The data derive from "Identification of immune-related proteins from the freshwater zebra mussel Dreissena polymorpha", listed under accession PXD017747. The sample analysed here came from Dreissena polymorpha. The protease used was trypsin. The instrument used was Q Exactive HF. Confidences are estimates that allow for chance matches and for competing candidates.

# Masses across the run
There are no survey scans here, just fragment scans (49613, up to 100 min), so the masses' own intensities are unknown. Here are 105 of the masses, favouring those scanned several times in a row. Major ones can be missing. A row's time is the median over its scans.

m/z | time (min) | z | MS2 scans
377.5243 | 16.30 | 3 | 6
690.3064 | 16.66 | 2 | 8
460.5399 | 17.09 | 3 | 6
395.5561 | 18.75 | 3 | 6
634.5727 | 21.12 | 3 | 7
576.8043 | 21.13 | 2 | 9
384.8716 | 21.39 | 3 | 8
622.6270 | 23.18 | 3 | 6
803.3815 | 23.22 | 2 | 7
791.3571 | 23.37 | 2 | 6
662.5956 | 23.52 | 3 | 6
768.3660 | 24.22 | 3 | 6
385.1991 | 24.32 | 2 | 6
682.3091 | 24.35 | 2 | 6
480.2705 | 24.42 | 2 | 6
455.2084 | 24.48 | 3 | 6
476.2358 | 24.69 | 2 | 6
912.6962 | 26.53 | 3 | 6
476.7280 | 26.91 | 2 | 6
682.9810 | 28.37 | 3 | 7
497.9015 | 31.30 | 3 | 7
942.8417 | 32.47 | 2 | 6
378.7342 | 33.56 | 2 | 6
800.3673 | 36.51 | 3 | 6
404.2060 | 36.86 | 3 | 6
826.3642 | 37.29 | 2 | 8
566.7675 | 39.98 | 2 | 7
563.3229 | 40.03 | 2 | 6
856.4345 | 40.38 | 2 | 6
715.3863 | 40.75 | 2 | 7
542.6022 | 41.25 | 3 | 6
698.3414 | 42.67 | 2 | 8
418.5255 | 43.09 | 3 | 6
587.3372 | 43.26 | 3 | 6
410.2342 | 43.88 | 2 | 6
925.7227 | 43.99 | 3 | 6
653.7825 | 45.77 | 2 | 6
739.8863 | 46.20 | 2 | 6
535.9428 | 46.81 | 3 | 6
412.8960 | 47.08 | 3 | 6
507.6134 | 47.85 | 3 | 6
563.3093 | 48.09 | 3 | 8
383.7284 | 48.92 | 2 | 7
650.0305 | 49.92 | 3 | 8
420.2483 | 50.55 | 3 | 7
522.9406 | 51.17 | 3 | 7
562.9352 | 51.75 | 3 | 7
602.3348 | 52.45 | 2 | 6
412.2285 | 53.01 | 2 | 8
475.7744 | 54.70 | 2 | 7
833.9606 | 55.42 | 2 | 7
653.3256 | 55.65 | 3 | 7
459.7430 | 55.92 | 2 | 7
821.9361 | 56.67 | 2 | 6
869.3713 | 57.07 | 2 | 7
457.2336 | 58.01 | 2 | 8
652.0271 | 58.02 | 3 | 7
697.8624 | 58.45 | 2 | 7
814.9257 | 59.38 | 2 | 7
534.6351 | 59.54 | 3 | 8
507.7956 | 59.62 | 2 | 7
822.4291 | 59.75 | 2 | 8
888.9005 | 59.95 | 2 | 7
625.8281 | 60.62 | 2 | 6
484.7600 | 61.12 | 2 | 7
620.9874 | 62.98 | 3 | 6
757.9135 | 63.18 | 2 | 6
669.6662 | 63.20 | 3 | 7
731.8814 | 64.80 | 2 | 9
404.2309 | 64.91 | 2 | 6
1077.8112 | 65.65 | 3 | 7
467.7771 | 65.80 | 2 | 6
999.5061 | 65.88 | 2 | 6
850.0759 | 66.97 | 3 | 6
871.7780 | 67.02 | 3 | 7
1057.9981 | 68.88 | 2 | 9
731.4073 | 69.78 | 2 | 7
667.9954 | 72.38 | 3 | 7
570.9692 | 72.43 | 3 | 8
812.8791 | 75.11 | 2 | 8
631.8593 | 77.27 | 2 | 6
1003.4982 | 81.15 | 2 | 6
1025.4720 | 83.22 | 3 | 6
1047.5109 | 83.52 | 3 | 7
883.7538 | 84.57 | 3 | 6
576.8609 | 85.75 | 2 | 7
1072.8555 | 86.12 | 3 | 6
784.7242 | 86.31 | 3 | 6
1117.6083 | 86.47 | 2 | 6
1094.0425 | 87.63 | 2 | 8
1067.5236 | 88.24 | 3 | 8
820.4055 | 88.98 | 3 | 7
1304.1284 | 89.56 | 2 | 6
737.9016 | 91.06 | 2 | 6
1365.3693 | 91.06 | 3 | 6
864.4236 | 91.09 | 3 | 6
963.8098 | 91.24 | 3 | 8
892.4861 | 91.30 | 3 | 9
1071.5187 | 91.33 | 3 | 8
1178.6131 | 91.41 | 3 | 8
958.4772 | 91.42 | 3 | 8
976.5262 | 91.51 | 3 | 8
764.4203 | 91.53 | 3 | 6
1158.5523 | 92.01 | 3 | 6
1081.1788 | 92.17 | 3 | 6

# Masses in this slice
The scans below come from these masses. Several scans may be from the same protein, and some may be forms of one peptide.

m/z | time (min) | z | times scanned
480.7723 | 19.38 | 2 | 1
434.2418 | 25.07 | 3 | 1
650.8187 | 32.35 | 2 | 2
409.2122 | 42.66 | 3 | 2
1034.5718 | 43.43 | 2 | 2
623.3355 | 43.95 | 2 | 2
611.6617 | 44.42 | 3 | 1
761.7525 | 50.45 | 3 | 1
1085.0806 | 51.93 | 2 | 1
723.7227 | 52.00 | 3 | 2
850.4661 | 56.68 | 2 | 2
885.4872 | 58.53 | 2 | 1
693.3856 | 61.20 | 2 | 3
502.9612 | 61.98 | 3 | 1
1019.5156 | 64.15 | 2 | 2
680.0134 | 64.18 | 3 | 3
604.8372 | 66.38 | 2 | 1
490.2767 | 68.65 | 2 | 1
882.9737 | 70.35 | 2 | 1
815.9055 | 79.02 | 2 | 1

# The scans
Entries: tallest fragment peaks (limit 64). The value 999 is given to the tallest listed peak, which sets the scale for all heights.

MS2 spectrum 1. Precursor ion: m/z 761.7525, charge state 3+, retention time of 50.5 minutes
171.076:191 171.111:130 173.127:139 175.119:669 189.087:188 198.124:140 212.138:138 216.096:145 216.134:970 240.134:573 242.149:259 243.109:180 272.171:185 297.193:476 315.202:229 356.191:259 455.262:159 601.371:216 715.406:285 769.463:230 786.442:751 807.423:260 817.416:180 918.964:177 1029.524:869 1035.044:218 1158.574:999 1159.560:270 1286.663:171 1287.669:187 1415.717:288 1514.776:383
Match: SKVNQLVVEKENEANAELLR (99%)
Marked peaks: {"y1": 175.119, "b2-H2O": 198.124, "b2": 216.134, "int(QL)": 242.149, "int(NQ)": 243.109, "b3-H2O": 297.193, "b3": 315.202, "int(NQL)": 356.191, "int(VNQL)": 455.262, "y5": 601.371, "y6": 715.406, "b7": 769.463, "y7": 786.442, "y14^2": 807.423, "y9": 1029.524, "y10": 1158.574, "y11": 1286.663, "y11+i": 1287.669, "y12": 1415.717, "y13": 1514.776}

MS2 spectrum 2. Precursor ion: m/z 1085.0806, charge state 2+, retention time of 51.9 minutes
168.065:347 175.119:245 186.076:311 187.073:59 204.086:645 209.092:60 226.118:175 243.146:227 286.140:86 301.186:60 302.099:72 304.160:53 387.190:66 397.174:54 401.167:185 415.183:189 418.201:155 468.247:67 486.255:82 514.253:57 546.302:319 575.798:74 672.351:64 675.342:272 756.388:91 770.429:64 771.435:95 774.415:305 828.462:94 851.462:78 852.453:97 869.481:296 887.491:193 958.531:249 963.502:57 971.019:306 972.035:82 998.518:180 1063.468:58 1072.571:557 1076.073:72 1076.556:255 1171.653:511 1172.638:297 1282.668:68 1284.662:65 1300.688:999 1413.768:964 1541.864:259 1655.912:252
Match: LDGEVNKLEVNALVEKNER (99%)
Marked peaks: {"y1": 175.119, "int(GE)": 187.073, "int(NK)": 243.146, "b3": 286.140, "int(DGE)": 302.099, "y2": 304.160, "a4": 387.190, "b4-H2O": 397.174, "int(DGEV)": 401.167, "b4": 415.183, "y3": 418.201, "a5": 486.255, "b5": 514.253, "y4": 546.302, "y5": 675.342, "b7": 756.388, "y13^2": 771.435, "y6": 774.415, "y14^2": 828.462, "b8-H2O": 851.462, "b8-NH3": 852.453, "b8": 869.481, "y7": 887.491, "y8": 958.531, "y17^2": 971.019, "b9": 998.518, "y9": 1072.571, "parent-H2O^2": 1076.073, "parent-NH3^2": 1076.556, "y10": 1171.653, "b12": 1282.668, "y11": 1300.688, "y12": 1413.768, "y13": 1541.864, "y14": 1655.912}

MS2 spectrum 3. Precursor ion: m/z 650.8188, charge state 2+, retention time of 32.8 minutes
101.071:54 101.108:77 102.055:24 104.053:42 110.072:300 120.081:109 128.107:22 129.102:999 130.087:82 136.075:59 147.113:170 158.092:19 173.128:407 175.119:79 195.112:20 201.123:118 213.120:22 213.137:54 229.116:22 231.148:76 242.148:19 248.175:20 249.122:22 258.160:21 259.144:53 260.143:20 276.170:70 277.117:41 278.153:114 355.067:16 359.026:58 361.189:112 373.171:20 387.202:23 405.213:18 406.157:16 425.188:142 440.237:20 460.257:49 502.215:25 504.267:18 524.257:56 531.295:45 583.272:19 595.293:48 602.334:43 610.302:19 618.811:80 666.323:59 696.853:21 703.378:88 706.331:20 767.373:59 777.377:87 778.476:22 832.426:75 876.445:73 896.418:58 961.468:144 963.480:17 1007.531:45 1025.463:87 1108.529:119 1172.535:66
Match: KFEETAAVM[Oxidation]MK (98%)
Marked peaks: {"a1": 101.108, "imm(E)": 102.055, "imm(M)": 104.053, "imm(F)": 120.081, "y1-H2O": 129.102, "y1-NH3": 130.087, "y1": 147.113, "int(AAV)": 242.148, "a2": 248.175, "b2-H2O": 258.160, "b2-NH3": 259.144, "y2-H2O": 260.143, "b2": 276.170, "y2": 278.153, "y3-CH4SO": 361.189, "int(ETAA)": 373.171, "b3-H2O": 387.202, "b3": 405.213, "int(FEE)": 406.157, "y3": 425.188, "y4-CH4SO": 460.257, "y4": 524.257, "y5-CH4SO": 531.295, "y5": 595.293, "y6-CH4SO": 602.334, "y7-CH4SO": 703.378, "y7": 767.373, "b7": 777.377, "y8-CH4SO": 832.426, "b8": 876.445, "y8": 896.418, "y9-CH4SO": 961.468, "y9": 1025.463, "y10-CH4SO": 1108.529, "y10": 1172.535}

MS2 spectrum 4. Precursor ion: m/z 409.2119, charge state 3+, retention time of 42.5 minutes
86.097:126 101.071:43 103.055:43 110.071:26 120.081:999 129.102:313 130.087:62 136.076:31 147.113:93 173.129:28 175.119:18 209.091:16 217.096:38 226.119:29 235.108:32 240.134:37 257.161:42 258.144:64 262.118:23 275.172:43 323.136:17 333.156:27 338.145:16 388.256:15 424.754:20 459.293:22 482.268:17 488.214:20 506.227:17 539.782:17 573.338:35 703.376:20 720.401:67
Match: FDDKFNALQK (99%)
Marked peaks: {"imm(L/I)": 86.097, "imm(Q)": 101.071, "imm(F)": 120.081, "y1-H2O": 129.102, "y1-NH3": 130.087, "y1": 147.113, "a2": 235.108, "y2-H2O": 257.161, "y2-NH3": 258.144, "int(FN)": 262.118, "y2": 275.172, "int(FNA)": 333.156, "y3": 388.256, "y7^2": 424.754, "y4": 459.293, "y8^2": 482.268, "b4-H2O": 488.214, "b4": 506.227, "y9^2": 539.782, "y5": 573.338, "y6-NH3": 703.376, "y6": 720.401}

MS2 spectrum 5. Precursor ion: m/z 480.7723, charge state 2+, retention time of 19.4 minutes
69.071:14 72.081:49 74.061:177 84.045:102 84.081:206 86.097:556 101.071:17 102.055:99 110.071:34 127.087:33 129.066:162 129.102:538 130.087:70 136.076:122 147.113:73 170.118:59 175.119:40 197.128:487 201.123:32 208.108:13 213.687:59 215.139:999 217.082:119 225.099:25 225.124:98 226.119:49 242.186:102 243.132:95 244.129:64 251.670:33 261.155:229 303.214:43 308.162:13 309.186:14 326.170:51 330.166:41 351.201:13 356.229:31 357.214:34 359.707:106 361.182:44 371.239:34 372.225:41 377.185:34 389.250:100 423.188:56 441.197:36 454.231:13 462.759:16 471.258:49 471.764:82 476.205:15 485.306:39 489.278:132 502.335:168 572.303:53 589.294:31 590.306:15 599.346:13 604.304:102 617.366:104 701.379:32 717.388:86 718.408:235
Match: EITDLKNK (99%)
Marked peaks: {"imm(T)": 74.061, "imm(E-H2O)": 84.045, "imm(K-NH3)": 84.081, "imm(L/I)": 86.097, "a1": 102.055, "y1-H2O": 129.102, "y1-NH3": 130.087, "y1": 147.113, "a2": 215.139, "int(TD)": 217.082, "b2-H2O": 225.124, "int(LK)": 242.186, "b2": 243.132, "y2-NH3": 244.129, "y4^2": 251.670, "y2": 261.155, "y5^2": 309.186, "b3-H2O": 326.170, "int(ITD)": 330.166, "int(LKN)": 356.229, "int(DLK)": 357.214, "y6^2": 359.707, "y3-H2O": 371.239, "y3-NH3": 372.225, "y3": 389.250, "b4-H2O": 441.197, "int(DLKN)": 471.258, "parent-H2O^2": 471.764, "y4-NH3": 485.306, "y4": 502.335, "y5-H2O": 599.346, "y5": 617.366, "y6-NH3": 701.379, "y6": 718.408}

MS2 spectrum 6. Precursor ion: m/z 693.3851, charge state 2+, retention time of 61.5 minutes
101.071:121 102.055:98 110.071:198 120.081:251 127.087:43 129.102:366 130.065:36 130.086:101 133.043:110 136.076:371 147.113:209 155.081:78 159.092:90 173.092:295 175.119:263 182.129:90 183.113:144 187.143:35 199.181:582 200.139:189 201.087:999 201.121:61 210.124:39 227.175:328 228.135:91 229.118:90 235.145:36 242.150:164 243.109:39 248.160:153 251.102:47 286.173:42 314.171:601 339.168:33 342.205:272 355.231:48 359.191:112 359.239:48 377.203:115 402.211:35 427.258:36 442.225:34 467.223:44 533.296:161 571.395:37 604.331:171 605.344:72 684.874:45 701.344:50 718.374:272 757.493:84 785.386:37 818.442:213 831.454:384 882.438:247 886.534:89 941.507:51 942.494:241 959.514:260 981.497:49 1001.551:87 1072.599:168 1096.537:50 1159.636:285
Match: AELLQLNAGVETK (50%) or AEILQLNAGVETK (50%)
Mass alone cannot separate the I and L versions.
Marked peaks for the leading candidate: {"imm(Q)": 101.071, "imm(E)": 102.055, "y1-H2O": 129.102, "y1-NH3": 130.086, "y1": 147.113, "a2": 173.092, "int(LL-CO)": 199.181, "b2": 201.087, "int(LL)": 227.175, "int(VE)": 229.118, "int(LQ)": 242.150, "int(NAG)": 243.109, "y2": 248.160, "a3": 286.173, "b3": 314.171, "int(LLQ)": 355.231, "y3-H2O": 359.191, "y3": 377.203, "b4": 427.258, "y5": 533.296, "y6": 604.331, "parent-NH3^2": 684.874, "y7-NH3": 701.344, "y7": 718.374, "y8": 831.454, "y9-H2O": 941.507, "y9-NH3": 942.494, "y9": 959.514, "y10": 1072.599}
Further peaks fit a co-eluting peptide: QVSADESVLVIAR, charge 2, m/z 693.88; its peaks: y1 175.119, b2 228.135, y3 359.239, y5 571.395, y7 757.493, y8 886.534, y11 1159.636

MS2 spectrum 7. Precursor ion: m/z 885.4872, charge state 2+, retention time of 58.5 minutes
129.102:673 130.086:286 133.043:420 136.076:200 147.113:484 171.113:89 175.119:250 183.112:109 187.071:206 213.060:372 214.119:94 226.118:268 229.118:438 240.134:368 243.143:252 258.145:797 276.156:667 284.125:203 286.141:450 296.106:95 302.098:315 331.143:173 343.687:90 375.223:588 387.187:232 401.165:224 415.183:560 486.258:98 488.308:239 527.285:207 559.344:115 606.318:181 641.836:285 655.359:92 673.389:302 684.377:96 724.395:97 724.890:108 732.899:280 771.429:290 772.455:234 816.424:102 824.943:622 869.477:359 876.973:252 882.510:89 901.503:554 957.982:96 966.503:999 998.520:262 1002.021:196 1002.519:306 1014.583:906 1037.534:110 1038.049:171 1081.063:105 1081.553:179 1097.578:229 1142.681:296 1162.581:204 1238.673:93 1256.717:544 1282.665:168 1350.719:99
Against scan 2, this peptide measures about 399.19 Da lighter. Shared peaks include scan 2's b3, b4, b8, b9 and b12. Shifted by that mass: scan 2's y4 to 147.113 (y1 here), y5 to 276.156 (y2 here), y6 to 375.223 (y3 here), y7 to 488.308 (y4 here), y8 to 559.344 (y5 here).
Match: LDGEVNKLEVNALVEK (99%)
Marked peaks: {"y1-H2O": 129.102, "y1-NH3": 130.086, "y1": 147.113, "int(GE)": 187.071, "int(VN)": 214.119, "b2": 229.118, "int(NK)": 243.143, "a3": 258.145, "y2": 276.156, "b3": 286.141, "int(DGE)": 302.098, "y3": 375.223, "a4": 387.187, "int(DGEV)": 401.165, "b4": 415.183, "y4": 488.308, "y5": 559.344, "b11^2": 606.318, "b12^2": 641.836, "y6": 673.389, "y14^2": 771.429, "y7": 772.455, "b8": 869.477, "parent-NH3^2": 876.973, "y8": 901.503, "b9": 998.520, "y9": 1014.583, "b10": 1097.578, "y10": 1142.681, "y11": 1256.717, "b12": 1282.665}

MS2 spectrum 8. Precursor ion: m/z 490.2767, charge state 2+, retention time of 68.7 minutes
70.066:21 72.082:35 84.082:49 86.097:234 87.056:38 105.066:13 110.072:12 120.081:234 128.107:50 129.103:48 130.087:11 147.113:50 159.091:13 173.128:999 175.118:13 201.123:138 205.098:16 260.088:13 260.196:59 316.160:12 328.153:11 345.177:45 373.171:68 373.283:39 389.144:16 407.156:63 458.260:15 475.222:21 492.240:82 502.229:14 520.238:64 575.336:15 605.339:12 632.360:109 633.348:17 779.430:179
Match: SIFGSDLIK (95%)
Marked peaks: {"imm(K-NH3)": 84.082, "imm(L/I)": 86.097, "imm(F)": 120.081, "y1-H2O": 129.103, "y1-NH3": 130.087, "y1": 147.113, "a2": 173.128, "b2": 201.123, "int(FG)": 205.098, "int(GSD)": 260.088, "y2": 260.196, "int(GSDL)": 373.171, "y3": 373.283, "int(FGSD)": 407.156, "b5": 492.240, "y5": 575.336, "y6": 632.360, "y7": 779.430}

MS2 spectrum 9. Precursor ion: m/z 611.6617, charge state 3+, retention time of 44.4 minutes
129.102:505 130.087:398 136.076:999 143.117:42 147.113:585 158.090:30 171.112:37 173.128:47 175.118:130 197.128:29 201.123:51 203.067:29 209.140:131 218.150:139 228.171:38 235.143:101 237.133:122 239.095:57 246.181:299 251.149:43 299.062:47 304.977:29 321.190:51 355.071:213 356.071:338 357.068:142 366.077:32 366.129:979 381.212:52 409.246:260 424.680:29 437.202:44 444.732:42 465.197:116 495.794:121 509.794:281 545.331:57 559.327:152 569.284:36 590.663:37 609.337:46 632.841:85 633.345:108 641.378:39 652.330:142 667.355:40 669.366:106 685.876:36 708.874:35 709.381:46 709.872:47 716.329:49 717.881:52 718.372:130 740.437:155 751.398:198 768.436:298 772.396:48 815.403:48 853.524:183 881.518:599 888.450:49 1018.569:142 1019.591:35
Match: no reliable match

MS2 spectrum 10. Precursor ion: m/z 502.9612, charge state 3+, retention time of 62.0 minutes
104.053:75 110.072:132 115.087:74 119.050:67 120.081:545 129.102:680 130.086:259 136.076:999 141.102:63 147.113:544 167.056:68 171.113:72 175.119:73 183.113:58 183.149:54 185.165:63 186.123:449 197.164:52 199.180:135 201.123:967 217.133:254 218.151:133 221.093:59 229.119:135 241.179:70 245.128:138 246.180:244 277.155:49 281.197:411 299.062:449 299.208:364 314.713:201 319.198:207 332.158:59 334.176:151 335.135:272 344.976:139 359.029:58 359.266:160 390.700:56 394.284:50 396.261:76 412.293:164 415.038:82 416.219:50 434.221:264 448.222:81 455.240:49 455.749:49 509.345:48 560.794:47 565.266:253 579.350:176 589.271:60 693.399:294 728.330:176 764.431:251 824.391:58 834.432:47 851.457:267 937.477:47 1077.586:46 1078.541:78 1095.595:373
Match: IGKLPFSANGYLVK (99%)
Marked peaks: {"imm(F)": 120.081, "y1-H2O": 129.102, "y1-NH3": 130.086, "imm(Y)": 136.076, "b3-H2O^2": 141.102, "y1": 147.113, "b2": 171.113, "int(GK)": 186.123, "int(PF-CO)": 217.133, "int(GY)": 221.093, "int(PF)": 245.128, "y2": 246.180, "int(YL)": 277.155, "b3-H2O": 281.197, "b3": 299.208, "int(PFS)": 332.158, "int(GYL)": 334.176, "int(NGY)": 335.135, "y3": 359.266, "b4-H2O": 394.284, "int(GKLP)": 396.261, "b4": 412.293, "int(NGYL)": 448.222, "b5": 509.345, "y5": 579.350, "y6": 693.399, "y7": 764.431, "y8-NH3": 834.432, "y8": 851.457}

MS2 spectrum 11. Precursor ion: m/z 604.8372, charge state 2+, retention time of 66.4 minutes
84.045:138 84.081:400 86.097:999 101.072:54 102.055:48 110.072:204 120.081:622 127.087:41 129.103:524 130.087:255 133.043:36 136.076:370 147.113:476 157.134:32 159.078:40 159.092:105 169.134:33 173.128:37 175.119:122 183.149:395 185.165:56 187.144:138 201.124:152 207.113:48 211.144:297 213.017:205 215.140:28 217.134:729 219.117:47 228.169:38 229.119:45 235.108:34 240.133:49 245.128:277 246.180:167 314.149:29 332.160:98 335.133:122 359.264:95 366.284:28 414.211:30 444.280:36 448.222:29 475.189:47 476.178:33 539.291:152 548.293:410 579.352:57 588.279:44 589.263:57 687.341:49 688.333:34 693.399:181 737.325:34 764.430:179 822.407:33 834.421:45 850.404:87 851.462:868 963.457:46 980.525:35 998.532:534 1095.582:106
Compared with scan 10, the neutral mass is about 298.20 Da lighter. Recurring here: that scan's y1, y2, y3, y5, y6, y7 and y8. Shifted by that mass: that scan's b5 to 211.144 (b2 here).
Match: LPFSANGYLVK (99%)
Marked peaks: {"imm(K-NH3)": 84.081, "imm(L/I)": 86.097, "imm(F)": 120.081, "y1-H2O": 129.103, "y1-NH3": 130.087, "imm(Y)": 136.076, "y1": 147.113, "int(SA)": 159.078, "a2": 183.149, "int(FS-CO)": 207.113, "b2": 211.144, "int(PF-CO)": 217.134, "y2-H2O": 228.169, "int(FS)": 235.108, "int(PF)": 245.128, "y2": 246.180, "int(PFS-H2O)": 314.149, "int(PFS)": 332.160, "int(NGY)": 335.133, "y3": 359.264, "int(NGYL)": 448.222, "y10-H2O^2": 539.291, "y10^2": 548.293, "y5": 579.352, "b7": 687.341, "y6": 693.399, "y7": 764.430, "y8-NH3": 834.421, "b8": 850.404, "y8": 851.462, "y9-H2O": 980.525, "y9": 998.532, "y10": 1095.582}

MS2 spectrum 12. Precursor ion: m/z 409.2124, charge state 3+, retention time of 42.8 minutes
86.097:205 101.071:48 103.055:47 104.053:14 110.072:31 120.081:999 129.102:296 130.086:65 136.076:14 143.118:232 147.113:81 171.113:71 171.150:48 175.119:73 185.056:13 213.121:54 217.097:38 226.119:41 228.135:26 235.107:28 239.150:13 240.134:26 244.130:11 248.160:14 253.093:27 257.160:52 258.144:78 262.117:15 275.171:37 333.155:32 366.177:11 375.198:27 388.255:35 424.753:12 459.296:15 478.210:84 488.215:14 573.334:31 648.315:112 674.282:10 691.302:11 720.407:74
The same precursor as scan 4 and at about the same time. The peaks in common include scan 4's y1, y2, y3, y4, y5, y6 and y7^2.
Match: FDDKFNALQK (99%)
Marked peaks: {"imm(L/I)": 86.097, "imm(Q)": 101.071, "imm(F)": 120.081, "y1-H2O": 129.102, "y1-NH3": 130.086, "y1": 147.113, "a2": 235.107, "int(DK)": 244.130, "y2-H2O": 257.160, "y2-NH3": 258.144, "int(FN)": 262.117, "y2": 275.171, "int(FNA)": 333.155, "y3": 388.255, "y7^2": 424.753, "y4": 459.296, "b4-H2O": 488.215, "y5": 573.334, "y6": 720.407}

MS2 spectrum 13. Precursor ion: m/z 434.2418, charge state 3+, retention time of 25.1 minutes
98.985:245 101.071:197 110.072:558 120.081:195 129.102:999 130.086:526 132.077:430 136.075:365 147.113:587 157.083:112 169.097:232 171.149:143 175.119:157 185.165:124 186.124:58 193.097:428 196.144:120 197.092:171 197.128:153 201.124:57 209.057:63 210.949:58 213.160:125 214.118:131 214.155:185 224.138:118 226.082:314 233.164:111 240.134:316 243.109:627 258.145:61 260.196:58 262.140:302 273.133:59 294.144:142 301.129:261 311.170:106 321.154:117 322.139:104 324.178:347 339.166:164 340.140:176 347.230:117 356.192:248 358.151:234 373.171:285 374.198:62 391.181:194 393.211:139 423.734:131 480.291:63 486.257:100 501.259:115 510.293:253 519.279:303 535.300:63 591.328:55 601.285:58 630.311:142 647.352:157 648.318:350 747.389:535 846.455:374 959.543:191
Match: VNQLVVEKEDK (99%)
Marked peaks: {"imm(Q)": 101.071, "y1-H2O": 129.102, "y1-NH3": 130.086, "y1": 147.113, "a2": 186.124, "b2-NH3": 197.092, "b2": 214.118, "y2": 262.140, "int(NQL)": 356.192, "y3-H2O": 373.171, "y6^2": 374.198, "y3": 391.181, "y7^2": 423.734, "int(VEKE)": 486.257, "y4": 519.279, "y9-H2O^2": 535.300, "y5-H2O": 630.311, "y5": 648.318, "y6": 747.389, "y7": 846.455, "y8": 959.543}

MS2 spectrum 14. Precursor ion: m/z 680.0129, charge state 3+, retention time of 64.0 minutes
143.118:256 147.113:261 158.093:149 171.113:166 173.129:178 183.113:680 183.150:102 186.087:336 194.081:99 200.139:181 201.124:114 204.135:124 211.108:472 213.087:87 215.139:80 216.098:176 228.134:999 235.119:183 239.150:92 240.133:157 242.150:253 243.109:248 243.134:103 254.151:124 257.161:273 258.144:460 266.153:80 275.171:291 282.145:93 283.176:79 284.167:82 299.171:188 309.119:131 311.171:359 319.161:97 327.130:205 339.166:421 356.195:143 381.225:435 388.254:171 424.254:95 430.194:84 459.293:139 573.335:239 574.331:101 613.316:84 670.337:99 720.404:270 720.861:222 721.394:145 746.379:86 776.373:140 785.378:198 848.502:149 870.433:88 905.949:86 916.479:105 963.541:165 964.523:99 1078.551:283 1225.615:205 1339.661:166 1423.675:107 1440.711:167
Compared with scan 12, the neutral mass is about 812.40 Da heavier. The peaks in common include that scan's y1, y2, y3, y4, y5 and y6.
Match: LNAGIETNFDDKFNALQK (99%)
Marked peaks: {"int(GI-CO)": 143.118, "y1": 147.113, "int(NA-CO)": 158.093, "int(GI)": 171.113, "int(NA)": 186.087, "a2": 200.139, "b2-NH3": 211.108, "int(IE-CO)": 215.139, "int(TN)": 216.098, "b2": 228.134, "int(LQ)": 242.150, "int(NAG)": 243.109, "int(IE)": 243.134, "y2-H2O": 257.161, "y2-NH3": 258.144, "y2": 275.171, "b3-NH3": 282.145, "b3": 299.171, "b4-NH3": 339.166, "b4": 356.195, "y3": 388.254, "y4": 459.293, "y5": 573.335, "y10^2": 613.316, "y11^2": 670.337, "y6": 720.404, "y12^2": 720.861, "y13-H2O^2": 776.373, "y13^2": 785.378, "y7": 848.502, "y15^2": 870.433, "y16^2": 905.949, "y9": 1078.551, "y10": 1225.615, "y11": 1339.661, "y12-NH3": 1423.675, "y12": 1440.711}

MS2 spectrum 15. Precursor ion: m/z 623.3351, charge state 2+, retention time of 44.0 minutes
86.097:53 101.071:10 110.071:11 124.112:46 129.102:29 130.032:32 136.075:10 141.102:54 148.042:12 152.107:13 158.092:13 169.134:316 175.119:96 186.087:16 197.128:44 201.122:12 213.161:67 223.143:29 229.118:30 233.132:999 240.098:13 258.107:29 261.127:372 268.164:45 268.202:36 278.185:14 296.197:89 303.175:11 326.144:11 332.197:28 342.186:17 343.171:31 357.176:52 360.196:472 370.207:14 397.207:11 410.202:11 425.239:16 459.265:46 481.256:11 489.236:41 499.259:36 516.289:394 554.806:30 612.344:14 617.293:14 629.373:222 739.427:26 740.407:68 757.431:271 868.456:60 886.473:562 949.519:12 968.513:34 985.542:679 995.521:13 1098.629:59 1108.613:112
Match: M[Oxidation]IVEQIGVGQR (99%)
Marked peaks: {"imm(L/I)": 86.097, "imm(Q)": 101.071, "y1-NH3": 158.092, "y1": 175.119, "int(GQ)": 186.087, "b2-CH4SO": 197.128, "int(VE-CO)": 201.122, "int(IV)": 213.161, "int(VE)": 229.118, "a2": 233.132, "int(EQ-H2O)": 240.098, "int(EQ)": 258.107, "b2": 261.127, "b3-CH4SO": 296.197, "y2": 303.175, "a3": 332.197, "b3-H2O": 342.186, "y3-NH3": 343.171, "int(VEQ)": 357.176, "b3": 360.196, "b4-CH4SO": 425.239, "y4": 459.265, "b4": 489.236, "y5-NH3": 499.259, "y5": 516.289, "y6-NH3": 612.344, "b5": 617.293, "y6": 629.373, "y7-NH3": 740.407, "y7": 757.431, "b8-H2O": 868.456, "b8": 886.473, "y9-NH3": 968.513, "y9": 985.542, "y10": 1098.629}

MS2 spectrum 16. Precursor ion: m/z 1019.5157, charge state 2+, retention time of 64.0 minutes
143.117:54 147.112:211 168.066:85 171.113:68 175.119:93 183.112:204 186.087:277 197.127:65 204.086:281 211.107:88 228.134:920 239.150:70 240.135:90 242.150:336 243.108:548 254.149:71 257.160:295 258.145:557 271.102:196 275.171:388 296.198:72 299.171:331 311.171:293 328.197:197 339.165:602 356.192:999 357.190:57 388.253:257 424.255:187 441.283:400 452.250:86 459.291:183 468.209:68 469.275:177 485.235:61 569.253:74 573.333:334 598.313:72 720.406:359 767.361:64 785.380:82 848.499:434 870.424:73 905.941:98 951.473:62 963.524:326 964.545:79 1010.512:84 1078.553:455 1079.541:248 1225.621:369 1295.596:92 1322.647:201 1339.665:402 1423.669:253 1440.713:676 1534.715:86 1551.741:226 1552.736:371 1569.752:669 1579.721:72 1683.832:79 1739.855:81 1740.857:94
Same neutral mass as scan 14, in a different charge state and at about the same time. Recurring here: that scan's y7, y9, y10, y11, y12, y13^2, y15^2 and y16^2.
Match: LNAGIETNFDDKFNALQK (99%)
Marked peaks: {"int(GI-CO)": 143.117, "y1": 147.112, "int(GI)": 171.113, "int(NA)": 186.087, "b2-NH3": 211.107, "b2": 228.134, "int(LQ)": 242.150, "int(NAG)": 243.108, "y2-H2O": 257.160, "y2-NH3": 258.145, "y2": 275.171, "b3": 299.171, "a4": 328.197, "b4-NH3": 339.165, "b4": 356.192, "y3": 388.253, "y4-H2O": 441.283, "b5-NH3": 452.250, "y4": 459.291, "b5": 469.275, "y5": 573.333, "b6": 598.313, "y6": 720.406, "y13^2": 785.380, "y7": 848.499, "y15^2": 870.424, "y16^2": 905.941, "y8": 963.524, "parent-H2O^2": 1010.512, "y9": 1078.553, "y10": 1225.621, "y11-NH3": 1322.647, "y11": 1339.665, "y12-NH3": 1423.669, "y12": 1440.713, "y13-H2O": 1551.741, "y13-NH3": 1552.736, "y13": 1569.752, "b14": 1579.721, "y15": 1739.855, "y15+i": 1740.857}

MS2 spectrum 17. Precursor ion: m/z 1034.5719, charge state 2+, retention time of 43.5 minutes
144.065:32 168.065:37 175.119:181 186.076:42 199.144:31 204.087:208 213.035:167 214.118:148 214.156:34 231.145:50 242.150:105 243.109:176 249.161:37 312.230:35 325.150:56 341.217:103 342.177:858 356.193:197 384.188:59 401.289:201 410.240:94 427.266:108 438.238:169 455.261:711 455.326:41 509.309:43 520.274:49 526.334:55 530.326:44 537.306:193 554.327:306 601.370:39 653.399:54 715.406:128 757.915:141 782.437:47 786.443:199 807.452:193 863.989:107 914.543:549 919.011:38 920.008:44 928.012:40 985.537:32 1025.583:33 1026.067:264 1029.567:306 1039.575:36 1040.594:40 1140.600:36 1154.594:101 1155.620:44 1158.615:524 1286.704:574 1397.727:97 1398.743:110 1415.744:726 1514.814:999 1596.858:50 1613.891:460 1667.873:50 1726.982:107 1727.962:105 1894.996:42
Against scan 13, this peptide measures about 767.43 Da heavier. The peaks in common include scan 13's b2. Shifted by that mass: scan 13's y1 to 914.543 (y8 here), y2 to 1029.567 (y9 here), y3 to 1158.615 (y10 here), y4 to 1286.704 (y11 here), y5 to 1415.744 (y12 here).
Match: VNQLVVEKEDKANAELLR (99%)
Marked peaks: {"y1": 175.119, "int(VV)": 199.144, "b2": 214.118, "int(QL-CO)": 214.156, "int(QL)": 242.150, "int(NQ)": 243.109, "int(LVV)": 312.230, "b3-NH3": 325.150, "int(QLV)": 341.217, "b3": 342.177, "int(NQL)": 356.193, "y3": 401.289, "a4": 427.266, "b4-NH3": 438.238, "b4": 455.261, "a5": 526.334, "y4": 530.326, "b5-NH3": 537.306, "b5": 554.327, "y5": 601.370, "b6": 653.399, "y6": 715.406, "y13^2": 757.915, "b7": 782.437, "y7": 786.443, "y14^2": 807.452, "y15^2": 863.989, "y8": 914.543, "y16-H2O^2": 919.011, "y16^2": 928.012, "parent-H2O^2": 1025.583, "parent-NH3^2": 1026.067, "y9": 1029.567, "b9": 1039.575, "y10-H2O": 1140.600, "b10": 1154.594, "y10": 1158.615, "y11": 1286.704, "y12-H2O": 1397.727, "y12-NH3": 1398.743, "y12": 1415.744, "y13": 1514.814, "y14-NH3": 1596.858, "y14": 1613.891, "b15": 1667.873, "y15": 1726.982}

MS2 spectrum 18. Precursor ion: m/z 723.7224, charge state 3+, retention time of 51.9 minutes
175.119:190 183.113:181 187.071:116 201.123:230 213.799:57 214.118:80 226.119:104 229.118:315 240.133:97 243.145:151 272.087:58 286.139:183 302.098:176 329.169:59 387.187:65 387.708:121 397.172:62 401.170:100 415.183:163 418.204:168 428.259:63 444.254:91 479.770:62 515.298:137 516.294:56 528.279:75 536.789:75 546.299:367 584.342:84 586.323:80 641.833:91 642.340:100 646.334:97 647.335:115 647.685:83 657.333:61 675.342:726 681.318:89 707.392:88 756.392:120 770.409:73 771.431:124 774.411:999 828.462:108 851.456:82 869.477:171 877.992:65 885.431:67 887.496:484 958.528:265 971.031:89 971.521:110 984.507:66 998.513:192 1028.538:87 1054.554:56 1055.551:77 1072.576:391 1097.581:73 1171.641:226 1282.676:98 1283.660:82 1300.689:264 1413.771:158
Same neutral mass as scan 2, in a different charge state and at about the same time. Shared peaks include scan 2's y8, y9, y10, y11, y12, y13^2, y14^2 and y17^2.
Match: LDGEVNKLEVNALVEKNER (99%)
Marked peaks: {"y1": 175.119, "int(GE)": 187.071, "a2": 201.123, "int(VN)": 214.118, "b2": 229.118, "int(NK)": 243.145, "b3": 286.139, "int(DGE)": 302.098, "y5-H2O^2": 329.169, "a4": 387.187, "y6^2": 387.708, "b4-H2O": 397.172, "int(DGEV)": 401.170, "b4": 415.183, "y3": 418.204, "y7^2": 444.254, "y8^2": 479.770, "y9^2": 536.789, "y4": 546.299, "y10^2": 586.323, "b12^2": 641.833, "y11-NH3^2": 642.340, "y17^3": 647.685, "y5-H2O": 657.333, "y5": 675.342, "y12^2": 707.392, "b7": 756.392, "y13^2": 771.431, "y6": 774.411, "y14^2": 828.462, "b8-H2O": 851.456, "b8": 869.477, "y15^2": 877.992, "y7": 887.496, "y8": 958.528, "y17^2": 971.031, "b9": 998.513, "y18^2": 1028.538, "y9-H2O": 1054.554, "y9-NH3": 1055.551, "y9": 1072.576, "b10": 1097.581, "y10": 1171.641, "b12": 1282.676, "y11-NH3": 1283.660, "y11": 1300.689, "y12": 1413.771}

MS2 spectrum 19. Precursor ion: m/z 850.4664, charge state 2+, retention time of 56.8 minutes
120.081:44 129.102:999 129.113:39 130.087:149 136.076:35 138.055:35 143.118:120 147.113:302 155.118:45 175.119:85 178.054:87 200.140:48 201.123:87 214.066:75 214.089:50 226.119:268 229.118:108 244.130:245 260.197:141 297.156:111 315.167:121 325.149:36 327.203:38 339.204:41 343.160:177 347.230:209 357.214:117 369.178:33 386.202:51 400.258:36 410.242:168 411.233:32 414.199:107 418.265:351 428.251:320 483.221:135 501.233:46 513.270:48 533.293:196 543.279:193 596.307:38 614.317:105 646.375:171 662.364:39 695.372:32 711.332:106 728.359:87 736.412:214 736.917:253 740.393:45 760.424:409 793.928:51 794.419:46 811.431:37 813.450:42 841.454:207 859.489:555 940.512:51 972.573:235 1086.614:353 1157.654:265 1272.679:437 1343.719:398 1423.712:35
Match: IDKADANILK[Carbamidomethyl]LDASR (60%) or IDKADANILKLD[Carbamidomethyl]ASR (10%) or none of these (30%)
The peaks do not settle the modification site.
Marked peaks for the leading candidate: {"imm(R)": 129.113, "y1": 175.119, "int(KA)": 200.140, "a2": 201.123, "b2": 229.118, "int(DK)": 244.130, "int(DKA)": 315.167, "b3-H2O": 339.204, "b3": 357.214, "int(KADA)": 386.202, "a4": 400.258, "b4-H2O": 410.242, "int(DANI)": 414.199, "b4": 428.251, "b5": 543.279, "b6-H2O": 596.307, "b6": 614.317, "b7-NH3": 711.332, "b7": 728.359, "y13^2": 736.412, "y13^2+i": 736.917, "y14^2": 793.928, "a8": 813.450, "b8": 841.454, "y7": 859.489, "y8": 972.573, "y9": 1086.614, "y10": 1157.654, "y11": 1272.679, "y12": 1343.719}

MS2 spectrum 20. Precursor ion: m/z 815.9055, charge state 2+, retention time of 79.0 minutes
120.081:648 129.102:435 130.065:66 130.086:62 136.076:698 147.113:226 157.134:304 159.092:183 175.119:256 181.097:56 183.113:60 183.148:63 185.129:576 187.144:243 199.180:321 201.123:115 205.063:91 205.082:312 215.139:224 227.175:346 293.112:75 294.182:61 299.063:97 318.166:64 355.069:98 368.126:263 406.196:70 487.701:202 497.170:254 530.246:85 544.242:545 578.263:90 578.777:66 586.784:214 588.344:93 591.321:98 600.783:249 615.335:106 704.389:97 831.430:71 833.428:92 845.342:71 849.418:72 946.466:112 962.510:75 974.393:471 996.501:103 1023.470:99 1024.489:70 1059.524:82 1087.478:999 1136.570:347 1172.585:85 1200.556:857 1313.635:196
Match: M[Oxidation]GYEGKYELLILAD (99%)
Marked peaks: {"imm(Y)": 136.076, "int(LA-CO)": 157.134, "int(LA)": 185.129, "int(LL-CO)": 199.180, "b2": 205.063, "y2": 205.082, "int(LL)": 227.175, "int(YE)": 293.112, "y3": 318.166, "b3": 368.126, "int(YEL)": 406.196, "b8^2": 487.701, "b4": 497.170, "b9^2": 544.242, "b10^2": 600.783, "b7": 845.342, "b8": 974.393, "b9": 1087.478, "b10": 1200.556, "b11": 1313.635}

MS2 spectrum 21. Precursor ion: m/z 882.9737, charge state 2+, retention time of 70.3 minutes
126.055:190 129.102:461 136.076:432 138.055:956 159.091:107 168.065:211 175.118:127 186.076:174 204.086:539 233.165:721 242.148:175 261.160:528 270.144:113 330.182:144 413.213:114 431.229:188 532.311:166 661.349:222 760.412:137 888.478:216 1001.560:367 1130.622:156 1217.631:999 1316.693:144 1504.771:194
Match: LFSTVSEIQVENSALK (99%)
Marked peaks: {"y1-H2O": 129.102, "a2": 233.165, "int(IQ)": 242.148, "b2": 261.160, "b3-H2O": 330.182, "b4-H2O": 431.229, "y5": 532.311, "y6": 661.349, "y7": 760.412, "y8": 888.478, "y9": 1001.560, "y10": 1130.622, "y11": 1217.631, "y12": 1316.693, "y14": 1504.771}

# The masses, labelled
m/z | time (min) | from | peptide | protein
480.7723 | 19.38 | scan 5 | EITDLKNK | MIB/HERC2 domain-containing protein (A0A9D4C7D6)
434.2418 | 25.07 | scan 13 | VNQLVVEKEDK | MIB/HERC2 domain-containing protein (A0A9D4C7D6)
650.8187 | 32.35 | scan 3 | KFEETAAVM[Oxidation]MK | MIB/HERC2 domain-containing protein (A0A9D4C7D6)
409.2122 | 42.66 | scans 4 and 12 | FDDKFNALQK | MIB/HERC2 domain-containing protein (A0A9D4C7D6)
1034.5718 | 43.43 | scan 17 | VNQLVVEKEDKANAELLR | MIB/HERC2 domain-containing protein (A0A9D4C7D6)
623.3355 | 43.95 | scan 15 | M[Oxidation]IVEQIGVGQR | a variant or close relative of MIB/HERC2 domain-containing protein (A0A9D4C7D6)
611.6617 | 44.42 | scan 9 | unknown | -
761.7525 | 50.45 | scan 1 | SKVNQLVVEKENEANAELLR | a variant or close relative of MIB/HERC2 domain-containing protein (A0A9D4C7D6)
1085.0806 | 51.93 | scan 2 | LDGEVNKLEVNALVEKNER | MIB/HERC2 domain-containing protein (A0A9D4C7D6)
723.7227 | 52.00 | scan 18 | LDGEVNKLEVNALVEKNER | MIB/HERC2 domain-containing protein (A0A9D4C7D6)
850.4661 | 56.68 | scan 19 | IDKADANILK[Carbamidomethyl]LDASR (uncertain) | a variant or close relative of MIB/HERC2 domain-containing protein (A0A9D4C7D6), if the peptide is right
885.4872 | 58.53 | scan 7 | LDGEVNKLEVNALVEK | MIB/HERC2 domain-containing protein (A0A9D4C7D6)
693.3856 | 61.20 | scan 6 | AELLQLNAGVETK (I or L uncertain) | MIB/HERC2 domain-containing protein (A0A9D4C7D6)
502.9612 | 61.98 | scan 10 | IGKLPFSANGYLVK | MIB/HERC2 domain-containing protein (A0A9D4C7D6)
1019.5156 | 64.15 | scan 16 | LNAGIETNFDDKFNALQK | MIB/HERC2 domain-containing protein (A0A9D4C7D6)
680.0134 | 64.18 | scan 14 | LNAGIETNFDDKFNALQK | MIB/HERC2 domain-containing protein (A0A9D4C7D6)
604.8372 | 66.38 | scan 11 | LPFSANGYLVK | MIB/HERC2 domain-containing protein (A0A9D4C7D6)
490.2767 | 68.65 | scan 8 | SIFGSDLIK | a variant or close relative of MIB/HERC2 domain-containing protein (A0A9D4C7D6)
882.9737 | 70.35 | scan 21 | LFSTVSEIQVENSALK | a variant or close relative of MIB/HERC2 domain-containing protein (A0A9D4C7D6)
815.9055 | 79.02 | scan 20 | M[Oxidation]GYEGKYELLILAD | a variant or close relative of MIB/HERC2 domain-containing protein (A0A9D4C7D6)

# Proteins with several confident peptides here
- Scans 1, 2, 3, 4, 5, 6, 7, 8, 10, 11, 12, 13, 14, 15, 16, 17, 18, 20 and 21: 16 peptides of MIB/HERC2 domain-containing protein (DPMN_061406, A0A9D4C7D6) or of its close relatives. Scan 19 may belong here too.